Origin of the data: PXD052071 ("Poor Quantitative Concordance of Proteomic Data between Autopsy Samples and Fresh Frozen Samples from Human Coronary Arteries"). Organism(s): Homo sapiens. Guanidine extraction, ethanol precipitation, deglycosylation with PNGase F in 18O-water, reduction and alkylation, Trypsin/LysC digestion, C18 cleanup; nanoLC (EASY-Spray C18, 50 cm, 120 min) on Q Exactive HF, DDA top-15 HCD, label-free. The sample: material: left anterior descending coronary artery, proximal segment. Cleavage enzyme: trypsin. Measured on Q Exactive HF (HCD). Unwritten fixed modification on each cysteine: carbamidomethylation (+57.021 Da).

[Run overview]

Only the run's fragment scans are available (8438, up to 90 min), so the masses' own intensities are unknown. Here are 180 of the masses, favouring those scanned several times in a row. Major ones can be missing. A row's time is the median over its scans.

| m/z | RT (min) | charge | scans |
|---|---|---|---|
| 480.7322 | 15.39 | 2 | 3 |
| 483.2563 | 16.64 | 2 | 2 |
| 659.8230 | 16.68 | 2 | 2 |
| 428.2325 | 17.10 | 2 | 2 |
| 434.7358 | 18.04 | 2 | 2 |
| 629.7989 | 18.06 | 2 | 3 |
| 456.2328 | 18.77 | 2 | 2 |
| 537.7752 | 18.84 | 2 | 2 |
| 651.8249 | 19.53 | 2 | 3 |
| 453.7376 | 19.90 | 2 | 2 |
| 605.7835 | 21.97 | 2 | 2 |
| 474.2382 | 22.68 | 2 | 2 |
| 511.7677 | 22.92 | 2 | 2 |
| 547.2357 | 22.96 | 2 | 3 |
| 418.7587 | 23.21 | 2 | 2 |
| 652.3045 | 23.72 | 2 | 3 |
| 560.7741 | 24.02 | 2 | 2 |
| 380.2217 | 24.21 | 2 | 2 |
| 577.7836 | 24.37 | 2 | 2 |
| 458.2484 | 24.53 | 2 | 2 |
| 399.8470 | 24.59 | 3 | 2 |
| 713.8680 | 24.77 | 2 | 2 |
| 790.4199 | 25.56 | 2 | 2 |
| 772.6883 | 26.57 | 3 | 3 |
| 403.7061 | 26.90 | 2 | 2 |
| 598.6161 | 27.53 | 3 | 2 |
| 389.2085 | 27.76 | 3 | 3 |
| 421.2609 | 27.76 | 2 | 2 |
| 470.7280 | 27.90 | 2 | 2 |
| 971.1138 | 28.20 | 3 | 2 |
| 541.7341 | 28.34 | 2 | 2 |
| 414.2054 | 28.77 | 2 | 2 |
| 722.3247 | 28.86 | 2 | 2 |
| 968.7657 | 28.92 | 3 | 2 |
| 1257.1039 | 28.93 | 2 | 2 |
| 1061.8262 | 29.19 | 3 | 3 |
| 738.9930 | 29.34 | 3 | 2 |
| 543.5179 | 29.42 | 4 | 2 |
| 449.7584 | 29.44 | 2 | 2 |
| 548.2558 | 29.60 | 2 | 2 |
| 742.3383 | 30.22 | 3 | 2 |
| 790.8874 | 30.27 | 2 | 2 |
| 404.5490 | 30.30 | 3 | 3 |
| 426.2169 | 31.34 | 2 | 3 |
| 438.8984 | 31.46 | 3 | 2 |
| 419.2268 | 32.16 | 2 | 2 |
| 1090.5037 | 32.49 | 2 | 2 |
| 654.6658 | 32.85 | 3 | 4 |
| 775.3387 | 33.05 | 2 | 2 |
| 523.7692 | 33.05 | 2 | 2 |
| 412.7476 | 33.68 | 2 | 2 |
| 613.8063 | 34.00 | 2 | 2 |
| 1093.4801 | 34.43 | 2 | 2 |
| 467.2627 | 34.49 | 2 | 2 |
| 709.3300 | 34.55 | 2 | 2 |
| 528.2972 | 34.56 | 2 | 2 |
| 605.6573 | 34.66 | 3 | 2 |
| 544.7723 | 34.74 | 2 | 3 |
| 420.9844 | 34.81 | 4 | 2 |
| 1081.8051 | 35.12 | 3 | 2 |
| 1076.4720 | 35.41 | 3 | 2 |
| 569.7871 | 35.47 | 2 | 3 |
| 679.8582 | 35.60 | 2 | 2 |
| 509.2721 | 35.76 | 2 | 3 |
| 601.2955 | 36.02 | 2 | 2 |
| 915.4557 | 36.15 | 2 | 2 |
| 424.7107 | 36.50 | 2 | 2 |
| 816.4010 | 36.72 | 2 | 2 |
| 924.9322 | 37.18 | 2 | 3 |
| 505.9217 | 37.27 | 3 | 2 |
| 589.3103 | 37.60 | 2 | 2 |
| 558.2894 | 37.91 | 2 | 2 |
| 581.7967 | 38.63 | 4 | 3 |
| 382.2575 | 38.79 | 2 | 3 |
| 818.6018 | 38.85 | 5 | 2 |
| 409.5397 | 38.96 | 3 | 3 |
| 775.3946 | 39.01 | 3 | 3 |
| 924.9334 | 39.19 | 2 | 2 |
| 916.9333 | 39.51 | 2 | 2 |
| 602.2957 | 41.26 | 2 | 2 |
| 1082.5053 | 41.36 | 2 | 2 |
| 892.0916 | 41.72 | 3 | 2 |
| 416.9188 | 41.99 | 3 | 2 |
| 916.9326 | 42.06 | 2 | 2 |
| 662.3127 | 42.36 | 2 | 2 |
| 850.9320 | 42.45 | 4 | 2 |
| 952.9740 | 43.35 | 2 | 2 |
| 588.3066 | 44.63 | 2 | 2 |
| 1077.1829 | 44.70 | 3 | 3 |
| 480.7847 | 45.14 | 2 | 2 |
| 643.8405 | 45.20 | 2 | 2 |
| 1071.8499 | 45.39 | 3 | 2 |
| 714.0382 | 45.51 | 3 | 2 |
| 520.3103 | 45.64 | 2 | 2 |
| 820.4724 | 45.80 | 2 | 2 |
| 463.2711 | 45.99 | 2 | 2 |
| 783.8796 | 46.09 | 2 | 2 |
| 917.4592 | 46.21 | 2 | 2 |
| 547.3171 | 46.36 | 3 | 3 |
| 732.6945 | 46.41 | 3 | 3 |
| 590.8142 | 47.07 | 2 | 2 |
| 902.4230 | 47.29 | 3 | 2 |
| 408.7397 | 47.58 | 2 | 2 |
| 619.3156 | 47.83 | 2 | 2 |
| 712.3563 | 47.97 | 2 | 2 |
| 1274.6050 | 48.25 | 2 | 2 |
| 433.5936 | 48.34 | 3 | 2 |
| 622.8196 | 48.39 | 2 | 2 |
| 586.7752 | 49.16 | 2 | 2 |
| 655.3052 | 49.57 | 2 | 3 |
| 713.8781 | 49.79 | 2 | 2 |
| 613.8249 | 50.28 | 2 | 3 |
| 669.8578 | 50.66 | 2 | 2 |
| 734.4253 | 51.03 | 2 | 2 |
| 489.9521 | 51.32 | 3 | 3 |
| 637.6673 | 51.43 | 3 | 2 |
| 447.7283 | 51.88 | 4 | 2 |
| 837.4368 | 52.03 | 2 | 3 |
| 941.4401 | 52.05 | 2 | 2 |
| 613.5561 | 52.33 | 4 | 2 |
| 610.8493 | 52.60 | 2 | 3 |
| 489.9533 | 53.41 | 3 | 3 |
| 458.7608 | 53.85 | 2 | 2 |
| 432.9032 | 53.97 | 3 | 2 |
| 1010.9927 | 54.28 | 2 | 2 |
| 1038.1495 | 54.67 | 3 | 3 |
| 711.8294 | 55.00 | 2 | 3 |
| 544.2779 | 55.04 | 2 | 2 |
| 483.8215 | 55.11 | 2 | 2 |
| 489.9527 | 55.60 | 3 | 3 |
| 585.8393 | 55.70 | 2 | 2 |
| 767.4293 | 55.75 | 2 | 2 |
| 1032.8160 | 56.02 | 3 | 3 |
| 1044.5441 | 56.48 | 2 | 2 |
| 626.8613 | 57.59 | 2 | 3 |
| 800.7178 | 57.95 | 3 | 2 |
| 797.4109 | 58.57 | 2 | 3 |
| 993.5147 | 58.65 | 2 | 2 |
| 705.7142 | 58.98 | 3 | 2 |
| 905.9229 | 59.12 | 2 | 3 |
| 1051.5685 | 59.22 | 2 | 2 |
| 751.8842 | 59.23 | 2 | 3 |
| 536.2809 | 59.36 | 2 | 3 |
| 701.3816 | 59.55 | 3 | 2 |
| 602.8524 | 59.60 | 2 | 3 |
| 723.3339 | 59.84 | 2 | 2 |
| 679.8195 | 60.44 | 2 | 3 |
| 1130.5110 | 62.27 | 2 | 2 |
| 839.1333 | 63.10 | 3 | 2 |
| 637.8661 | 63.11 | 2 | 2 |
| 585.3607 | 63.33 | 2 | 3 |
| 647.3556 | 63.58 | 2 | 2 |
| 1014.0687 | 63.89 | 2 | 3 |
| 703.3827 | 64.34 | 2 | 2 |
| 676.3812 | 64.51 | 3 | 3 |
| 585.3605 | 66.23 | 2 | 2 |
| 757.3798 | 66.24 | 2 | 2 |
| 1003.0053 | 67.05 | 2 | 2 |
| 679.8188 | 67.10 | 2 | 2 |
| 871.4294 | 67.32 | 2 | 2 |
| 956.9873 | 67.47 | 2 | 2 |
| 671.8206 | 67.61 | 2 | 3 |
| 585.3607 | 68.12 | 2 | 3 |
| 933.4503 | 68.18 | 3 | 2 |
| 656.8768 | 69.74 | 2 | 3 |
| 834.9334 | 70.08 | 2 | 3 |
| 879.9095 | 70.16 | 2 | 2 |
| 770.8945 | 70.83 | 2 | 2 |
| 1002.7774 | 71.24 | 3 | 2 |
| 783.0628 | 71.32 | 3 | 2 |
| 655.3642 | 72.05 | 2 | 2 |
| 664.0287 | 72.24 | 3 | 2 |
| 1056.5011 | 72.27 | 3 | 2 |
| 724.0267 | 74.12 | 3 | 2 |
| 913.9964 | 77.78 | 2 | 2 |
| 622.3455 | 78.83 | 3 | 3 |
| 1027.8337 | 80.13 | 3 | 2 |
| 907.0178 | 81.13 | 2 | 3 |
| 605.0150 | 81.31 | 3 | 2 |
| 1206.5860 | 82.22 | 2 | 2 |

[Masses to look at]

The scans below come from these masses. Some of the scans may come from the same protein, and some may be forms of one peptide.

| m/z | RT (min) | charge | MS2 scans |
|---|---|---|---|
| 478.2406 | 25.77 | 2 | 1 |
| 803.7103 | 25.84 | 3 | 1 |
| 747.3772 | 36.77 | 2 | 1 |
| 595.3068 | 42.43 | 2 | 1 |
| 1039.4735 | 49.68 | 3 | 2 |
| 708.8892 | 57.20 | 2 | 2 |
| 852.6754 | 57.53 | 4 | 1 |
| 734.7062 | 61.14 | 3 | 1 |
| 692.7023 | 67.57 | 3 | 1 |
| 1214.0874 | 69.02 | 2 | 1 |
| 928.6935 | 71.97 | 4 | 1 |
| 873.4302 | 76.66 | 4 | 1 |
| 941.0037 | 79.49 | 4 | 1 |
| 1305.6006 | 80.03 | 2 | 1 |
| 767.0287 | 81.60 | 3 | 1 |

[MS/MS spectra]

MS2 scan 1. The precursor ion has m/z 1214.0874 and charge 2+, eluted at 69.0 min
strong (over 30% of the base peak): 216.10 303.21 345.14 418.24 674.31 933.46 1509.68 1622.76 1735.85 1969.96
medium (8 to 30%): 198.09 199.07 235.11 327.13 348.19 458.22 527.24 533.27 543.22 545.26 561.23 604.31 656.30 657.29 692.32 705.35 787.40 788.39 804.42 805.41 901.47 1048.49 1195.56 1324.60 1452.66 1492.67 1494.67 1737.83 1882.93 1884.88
Candidate: NTEISFILGQEFDEVTADDRK, near certain
Protein: Fatty acid-binding protein, adipocyte (FABP4, P15090)
Labelled peaks: 198.09 (b2-H2O), 199.07 (b2-NH3), 216.10 (b2), 235.11 (internal-SF), 303.21 (y2), 327.13 (b3-H2O), 345.14 (b3), 348.19 (internal-ISF), 418.24 (y3), 458.22 (b4), 527.24 (b5-H2O), 533.27 (y4), 545.26 (b5), 604.31 (y5), 674.31 (b6-H2O), 692.32 (b6), 705.35 (y6), 787.40 (b7-H2O), 788.39 (b7-NH3), 804.42 (y7), 805.41 (b7), 901.47 (b8-NH3), 933.46 (y8), 1048.49 (y9), 1195.56 (y10), 1324.60 (y11), 1452.66 (y12), 1492.67 (y13-NH3), 1509.68 (y13), 1622.76 (y14), 1735.85 (y15), 1882.93 (y16), 1969.96 (y17)

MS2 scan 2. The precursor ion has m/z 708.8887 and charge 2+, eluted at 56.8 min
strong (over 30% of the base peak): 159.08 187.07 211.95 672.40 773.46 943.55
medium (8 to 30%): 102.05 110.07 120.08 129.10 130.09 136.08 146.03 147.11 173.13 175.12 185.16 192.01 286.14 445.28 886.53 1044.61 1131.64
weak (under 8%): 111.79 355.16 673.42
Candidate: DAVSTGLTGAVNLAK, near certain
Protein: Perilipin-4 (PLIN4, Q96Q06)
Labelled peaks: 129.10 (y1-H2O), 130.09 (y1-NH3), 147.11 (y1), 159.08 (a2), 187.07 (b2), 286.14 (b3), 355.16 (b4-H2O), 445.28 (y4), 672.40 (y7), 773.46 (y8), 886.53 (y9), 943.55 (y10), 1044.61 (y11), 1131.64 (y12)

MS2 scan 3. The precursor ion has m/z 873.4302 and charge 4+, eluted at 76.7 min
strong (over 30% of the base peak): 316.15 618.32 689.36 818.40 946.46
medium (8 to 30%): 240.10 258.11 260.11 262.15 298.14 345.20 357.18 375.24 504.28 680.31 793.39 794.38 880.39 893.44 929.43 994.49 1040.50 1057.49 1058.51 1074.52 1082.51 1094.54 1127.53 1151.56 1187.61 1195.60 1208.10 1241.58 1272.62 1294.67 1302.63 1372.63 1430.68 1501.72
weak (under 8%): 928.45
Candidate: LSN(deam)LSNLSHDLVQEAIDHAQDLQQEANELSR via the M+2 peak, very likely
Protein: Laminin subunit alpha-4 (LAMA4, Q16363)
Labelled peaks: 240.10 (internal-QE-H2O), 258.11 (internal-QE), 262.15 (y2), 298.14 (b3-H2O), 316.15 (b3), 357.18 (internal-VQE), 375.24 (y3), 504.28 (y4), 618.32 (y5), 689.36 (y6), 818.40 (y7), 928.45 (y8-H2O), 929.43 (y8-NH3), 946.46 (y8), 994.49 (b18++), 1057.49 (y9-NH3), 1074.52 (y9), 1082.51 (b10), 1151.56 (b21++), 1187.61 (y10), 1195.60 (b11), 1208.10 (b22++), 1294.67 (b12), 1302.63 (y11), 1430.68 (y12), 1501.72 (y13)

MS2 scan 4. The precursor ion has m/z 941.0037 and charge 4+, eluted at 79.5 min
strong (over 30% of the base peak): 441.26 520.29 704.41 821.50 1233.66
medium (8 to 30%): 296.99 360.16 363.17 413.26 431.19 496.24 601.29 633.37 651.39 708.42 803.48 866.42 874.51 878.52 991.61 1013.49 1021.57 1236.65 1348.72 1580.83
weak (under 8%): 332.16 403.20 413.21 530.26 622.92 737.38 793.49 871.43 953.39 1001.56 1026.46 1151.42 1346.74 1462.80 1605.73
Candidate: RGGAVPIGIGIGNADITEM(ox)QTISFIPDFAVAIPTFR, very likely
Protein: Collagen alpha-3(VI) chain (COL6A3, P12111)
Labelled peaks: 360.16 (internal-PDF), 413.26 (a5), 431.19 (internal-PDFA), 441.26 (b5), 520.29 (y4), 530.26 (internal-PDFAV), 633.37 (y5), 651.39 (b7), 704.41 (y6), 708.42 (b8), 803.48 (y7), 821.50 (b9), 874.51 (y8), 878.52 (b10), 991.61 (b11), 1021.57 (y9), 1233.66 (y11), 1346.74 (y12), 1348.72 (b15), 1580.83 (y14)

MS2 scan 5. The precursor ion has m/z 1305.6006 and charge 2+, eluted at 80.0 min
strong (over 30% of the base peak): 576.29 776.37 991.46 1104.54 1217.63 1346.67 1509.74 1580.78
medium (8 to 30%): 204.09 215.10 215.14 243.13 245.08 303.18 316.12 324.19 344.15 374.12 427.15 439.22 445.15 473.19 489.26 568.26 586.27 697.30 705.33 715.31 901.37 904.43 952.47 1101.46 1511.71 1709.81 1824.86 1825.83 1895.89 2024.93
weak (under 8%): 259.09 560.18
Candidate: ELVDEEADEAYELLSQAESWQR, near certain
Protein: Laminin subunit alpha-4 (LAMA4, Q16363)
Labelled peaks: 215.10 (internal-VD), 215.14 (a2), 243.13 (b2), 245.08 (internal-DE), 259.09 (internal-EE), 303.18 (y2), 316.12 (internal-EAD), 324.19 (b3-H2O), 344.15 (internal-VDE), 374.12 (internal-DEE), 439.22 (b4-H2O), 445.15 (internal-DEEA), 473.19 (internal-VDEE), 489.26 (y3), 568.26 (b5-H2O), 576.29 (y4), 586.27 (b5), 697.30 (b6-H2O), 705.33 (y5), 715.31 (b6), 776.37 (y6), 901.37 (b8), 904.43 (y7), 991.46 (y8), 1101.46 (b10), 1104.54 (y9), 1217.63 (y10), 1346.67 (y11), 1509.74 (y12), 1580.78 (y13), 1709.81 (y14), 1824.86 (y15), 1895.89 (y16), 2024.93 (y17)

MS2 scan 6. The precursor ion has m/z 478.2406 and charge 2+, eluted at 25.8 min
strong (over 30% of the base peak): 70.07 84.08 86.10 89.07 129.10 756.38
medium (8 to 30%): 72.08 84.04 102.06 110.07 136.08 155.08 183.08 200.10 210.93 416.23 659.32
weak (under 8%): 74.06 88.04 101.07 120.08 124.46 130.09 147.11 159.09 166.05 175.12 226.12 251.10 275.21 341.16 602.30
Candidate: AQPGWGSPR, near certain
Protein: Latent-transforming growth factor beta-binding protein 2 (LTBP2, Q14767)
Labelled peaks: 70.07 (P immonium), 84.04 (Q-NH3 immonium), 101.07 (Q immonium), 155.08 (internal-PG), 159.09 (W immonium), 175.12 (y1), 183.08 (b2-NH3), 200.10 (b2), 226.12 (internal-QP), 341.16 (internal-PGW), 416.23 (y4), 602.30 (y5), 659.32 (y6), 756.38 (y7)

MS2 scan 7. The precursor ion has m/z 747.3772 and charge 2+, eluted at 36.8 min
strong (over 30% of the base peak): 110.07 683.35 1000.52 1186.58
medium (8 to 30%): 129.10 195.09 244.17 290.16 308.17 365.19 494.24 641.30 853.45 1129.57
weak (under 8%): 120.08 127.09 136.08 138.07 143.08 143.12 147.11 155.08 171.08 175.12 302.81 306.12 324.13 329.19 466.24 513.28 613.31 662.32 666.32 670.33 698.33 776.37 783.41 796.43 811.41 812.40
Candidate: QGGPLMVIVEYCK, toss-up
Protein: Vascular endothelial growth factor receptor 1 (FLT1, P17948), if the peptide is right
Labelled peaks: 129.10 (y1-H2O), 136.08 (Y immonium), 147.11 (y1), 666.32 (b7-NH3), 683.35 (b7), 698.33 (y5), 796.43 (b8), 811.41 (y6)

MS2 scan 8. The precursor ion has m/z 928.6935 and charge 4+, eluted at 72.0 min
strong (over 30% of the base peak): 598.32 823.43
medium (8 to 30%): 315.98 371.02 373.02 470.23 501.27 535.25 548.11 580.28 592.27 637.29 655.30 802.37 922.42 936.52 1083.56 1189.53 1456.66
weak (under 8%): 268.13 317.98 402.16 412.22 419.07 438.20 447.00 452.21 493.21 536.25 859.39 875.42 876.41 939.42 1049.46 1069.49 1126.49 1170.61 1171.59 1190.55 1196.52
Candidate: TGDAGPVGPP(ox)GP(ox)PGP(ox)PGPP(ox)GPPSAGFDFSFLPQPPQEK, long shot / TGDAGPVGPP(ox)GPP(ox)GP(ox)PGP(ox)PGPPSAGFDFSFLPQPPQEK, long shot / TGDAGPVGPP(ox)GP(ox)PGPP(ox)GP(ox)PGPPSAGFDFSFLPQPPQEK, long shot
Same sequence; the site is what is uncertain.
Protein: Collagen alpha-1(I) chain (COL1A1, P02452), if the peptide is right
Labelled peaks (best match): 268.13 (internal-GPP(ox)), 402.16 (b5), 412.22 (y7++), 438.20 (internal-P(ox)GP(ox)PG), 452.21 (internal-PPQE), 501.27 (y4), 535.25 (internal-PP(ox)GP(ox)PG), 598.32 (y5), 637.29 (b8-H2O), 655.30 (b8), 823.43 (y7), 922.42 (b11), 936.52 (y8), 1170.61 (y10), 1189.53 (b14), 1456.66 (b17)

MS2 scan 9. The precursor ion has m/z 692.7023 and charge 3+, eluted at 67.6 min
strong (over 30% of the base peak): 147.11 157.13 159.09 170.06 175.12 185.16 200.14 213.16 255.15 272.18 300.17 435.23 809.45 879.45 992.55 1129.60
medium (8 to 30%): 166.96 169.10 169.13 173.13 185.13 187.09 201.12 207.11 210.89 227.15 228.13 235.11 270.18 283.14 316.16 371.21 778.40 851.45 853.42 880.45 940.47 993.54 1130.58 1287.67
Candidate: WLAISFASAHLTLTEPYR, near certain
Protein: Adipocyte enhancer-binding protein 1 (AEBP1, Q8IUX7)
Labelled peaks: 157.13 (internal-LA-CO), 159.09 (W immonium), 173.13 (internal-IS-CO), 175.12 (y1), 185.13 (internal-LA), 201.12 (internal-IS), 207.11 (internal-SF-CO), 235.11 (internal-SF), 272.18 (a2), 300.17 (b2), 371.21 (b3), 435.23 (y3), 778.40 (y6), 879.45 (y7), 880.45 (y16-NH3++), 992.55 (y8), 1129.60 (y9), 1287.67 (y11)

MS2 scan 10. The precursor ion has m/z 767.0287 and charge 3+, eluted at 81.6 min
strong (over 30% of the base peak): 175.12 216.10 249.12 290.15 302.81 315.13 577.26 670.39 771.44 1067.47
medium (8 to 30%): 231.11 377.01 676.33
Against scan 1, the neutral mass is about 128.10 Da lighter. Shared peaks include that scan's b2. Moved by the same mass: that scan's y2 to 175.12 (y1 here), y3 to 290.15 (y2 here), y6 to 577.26 (y5 here), y7 to 676.33 (y6 here), y10 to 1067.47 (y9 here).
Candidate: NTEISFILGQEFDEVTADDR, very likely
Protein: Fatty acid-binding protein, adipocyte (FABP4, P15090)
Labelled peaks: 175.12 (y1), 216.10 (b2), 290.15 (y2), 315.13 (internal-GQE), 577.26 (y5), 676.33 (y6), 1067.47 (y9)

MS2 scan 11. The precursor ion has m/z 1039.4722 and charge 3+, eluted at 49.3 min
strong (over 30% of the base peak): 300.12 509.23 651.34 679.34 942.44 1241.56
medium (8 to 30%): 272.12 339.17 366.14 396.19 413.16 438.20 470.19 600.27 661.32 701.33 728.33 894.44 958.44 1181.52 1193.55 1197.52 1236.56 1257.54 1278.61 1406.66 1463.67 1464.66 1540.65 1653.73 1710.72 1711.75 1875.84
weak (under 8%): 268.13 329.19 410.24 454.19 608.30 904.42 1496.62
Candidate: GLP(ox)GP(ox)PGAP(ox)GPQGFQGP(ox)P(ox)GEP(ox)GEP(ox)GASGPMGPR, toss-up
Protein: Collagen alpha-1(I) chain (COL1A1, P02452), if the peptide is right
Labelled peaks: 268.13 (internal-GP(ox)P), 300.12 (internal-P(ox)GE), 329.19 (y3), 339.17 (internal-P(ox)PGA), 396.19 (internal-P(ox)GPQ), 413.16 (internal-P(ox)P(ox)GE), 509.23 (internal-P(ox)GP(ox)PGA), 600.27 (internal-P(ox)GPQGF), 608.30 (b7), 651.34 (a8), 661.32 (b8-H2O), 679.34 (b8), 701.33 (y7), 942.44 (y10), 1241.56 (y13), 1278.61 (b14), 1406.66 (b15), 1463.67 (b16), 1464.66 (y31-H2O++), 1540.65 (y16), 1653.73 (y17), 1710.72 (y18), 1875.84 (b20)

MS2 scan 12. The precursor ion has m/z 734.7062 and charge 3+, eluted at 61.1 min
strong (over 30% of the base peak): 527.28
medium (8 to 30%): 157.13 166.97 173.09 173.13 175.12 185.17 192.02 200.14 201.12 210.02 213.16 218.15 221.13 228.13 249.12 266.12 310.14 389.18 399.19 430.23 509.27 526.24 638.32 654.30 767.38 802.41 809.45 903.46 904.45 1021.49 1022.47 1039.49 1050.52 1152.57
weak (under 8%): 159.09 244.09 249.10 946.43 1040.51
Candidate: HQPYQLNASLFTFQPPDAK, near certain
Protein: Synaptopodin-2 (SYNPO2, Q9UMS6)
Labelled peaks: 200.14 (y2-H2O), 201.12 (y2-NH3), 218.15 (y2), 221.13 (internal-FT-CO), 228.13 (internal-LN), 249.10 (b2-NH3), 249.12 (internal-FT), 266.12 (b2), 310.14 (internal-PPD), 389.18 (internal-QPY), 430.23 (y4), 509.27 (y5-H2O), 526.24 (b4), 527.28 (y5), 638.32 (y6-NH3), 654.30 (b5), 767.38 (b6), 802.41 (y7), 903.46 (y8), 1021.49 (b9-H2O), 1022.47 (b9-NH3), 1039.49 (b9), 1050.52 (y9), 1152.57 (b10)

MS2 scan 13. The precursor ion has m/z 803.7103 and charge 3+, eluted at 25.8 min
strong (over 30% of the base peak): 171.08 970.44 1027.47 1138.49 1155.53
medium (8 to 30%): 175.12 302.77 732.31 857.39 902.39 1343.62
Candidate: unknown

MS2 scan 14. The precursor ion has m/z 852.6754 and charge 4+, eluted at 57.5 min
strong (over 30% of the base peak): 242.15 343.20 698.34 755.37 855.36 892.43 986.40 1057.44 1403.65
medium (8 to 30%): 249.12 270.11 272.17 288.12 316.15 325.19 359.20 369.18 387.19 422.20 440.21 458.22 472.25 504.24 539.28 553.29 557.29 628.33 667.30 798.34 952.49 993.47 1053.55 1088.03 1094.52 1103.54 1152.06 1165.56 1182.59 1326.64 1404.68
Candidate: GLATDVATFTQGAAPGREDTGLLATTHGPEEAPR, very likely
Protein: Perilipin-4 (PLIN4, Q96Q06)
Labelled peaks: 242.15 (b3), 249.12 (internal-TF), 270.11 (internal-ATD-H2O), 272.17 (y2), 288.12 (internal-ATD), 316.15 (internal-TDV), 325.19 (b4-H2O), 343.20 (b4), 369.18 (y7-H2O++), 387.19 (internal-ATDV), 440.21 (b5-H2O), 458.22 (b5), 472.25 (y4), 539.28 (b6-H2O), 557.29 (b6), 628.33 (b7), 698.34 (y6), 755.37 (y7), 892.43 (y8), 993.47 (y9), 1088.03 (y21++), 1094.52 (y10), 1152.06 (y23++), 1165.56 (y11)

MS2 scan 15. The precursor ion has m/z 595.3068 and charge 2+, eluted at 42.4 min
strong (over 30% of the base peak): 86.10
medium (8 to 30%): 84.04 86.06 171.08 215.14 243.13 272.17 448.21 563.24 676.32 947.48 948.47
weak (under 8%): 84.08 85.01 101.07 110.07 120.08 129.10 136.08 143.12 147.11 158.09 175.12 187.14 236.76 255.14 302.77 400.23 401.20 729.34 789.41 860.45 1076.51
Candidate: IESALLDGSER, near certain
Protein: Nidogen-2 (NID2, Q14112)
Labelled peaks: 84.04 (E-H2O immonium), 86.10 (L/I immonium), 158.09 (y1-NH3), 175.12 (y1), 215.14 (a2), 243.13 (b2), 401.20 (b4), 448.21 (y4), 563.24 (y5), 676.32 (y6), 789.41 (y7), 860.45 (y8), 947.48 (y9), 1076.51 (y10)

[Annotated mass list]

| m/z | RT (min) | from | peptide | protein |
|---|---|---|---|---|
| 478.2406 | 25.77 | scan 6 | AQPGWGSPR | LTBP2 |
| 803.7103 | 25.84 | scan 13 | unassigned | - |
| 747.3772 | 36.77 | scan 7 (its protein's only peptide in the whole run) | QGGPLMVIVEYCK (only a guess) | FLT1, if the peptide is right (rests on one peptide) |
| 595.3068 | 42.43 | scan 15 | IESALLDGSER | NID2 |
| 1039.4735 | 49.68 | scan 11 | GLP(ox)GP(ox)PGAP(ox)GPQGFQGP(ox)P(ox)GEP(ox)GEP(ox)GASGPMGPR (only a guess) | COL1A1, if the peptide is right |
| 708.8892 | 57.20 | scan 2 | DAVSTGLTGAVNLAK | PLIN4 |
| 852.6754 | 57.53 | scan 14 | GLATDVATFTQGAAPGREDTGLLATTHGPEEAPR | PLIN4 |
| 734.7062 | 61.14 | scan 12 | HQPYQLNASLFTFQPPDAK | SYNPO2 |
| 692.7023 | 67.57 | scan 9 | WLAISFASAHLTLTEPYR | AEBP1 |
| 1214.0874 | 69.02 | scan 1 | NTEISFILGQEFDEVTADDRK | FABP4 |
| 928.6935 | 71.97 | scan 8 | TGDAGPVGPP(ox)GP(ox)PGP(ox)PGPP(ox)GPPSAGFDFSFLPQPPQEK (only a guess) | COL1A1, if the peptide is right |
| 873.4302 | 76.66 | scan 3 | LSN(deam)LSNLSHDLVQEAIDHAQDLQQEANELSR via the M+2 peak | LAMA4 |
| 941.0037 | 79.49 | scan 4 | RGGAVPIGIGIGNADITEM(ox)QTISFIPDFAVAIPTFR | COL6A3 |
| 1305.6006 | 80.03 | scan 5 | ELVDEEADEAYELLSQAESWQR | LAMA4 |
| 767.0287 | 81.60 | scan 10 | NTEISFILGQEFDEVTADDR | FABP4 |

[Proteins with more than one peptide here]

- Scans 1 and 10: 2 peptides of Fatty acid-binding protein, adipocyte (FABP4, P15090). These scans cover residues 60-80 of its 132 residues.
- Scans 2 and 14: 2 peptides of Perilipin-4 (PLIN4, Q96Q06). These scans cover residues 896-910 and 1115-1148 of its 1371 residues.
- Scans 3 and 5: 2 peptides of Laminin subunit alpha-4 (LAMA4, Q16363). These scans cover residues 441-462 and 576-606 of its 1823 residues.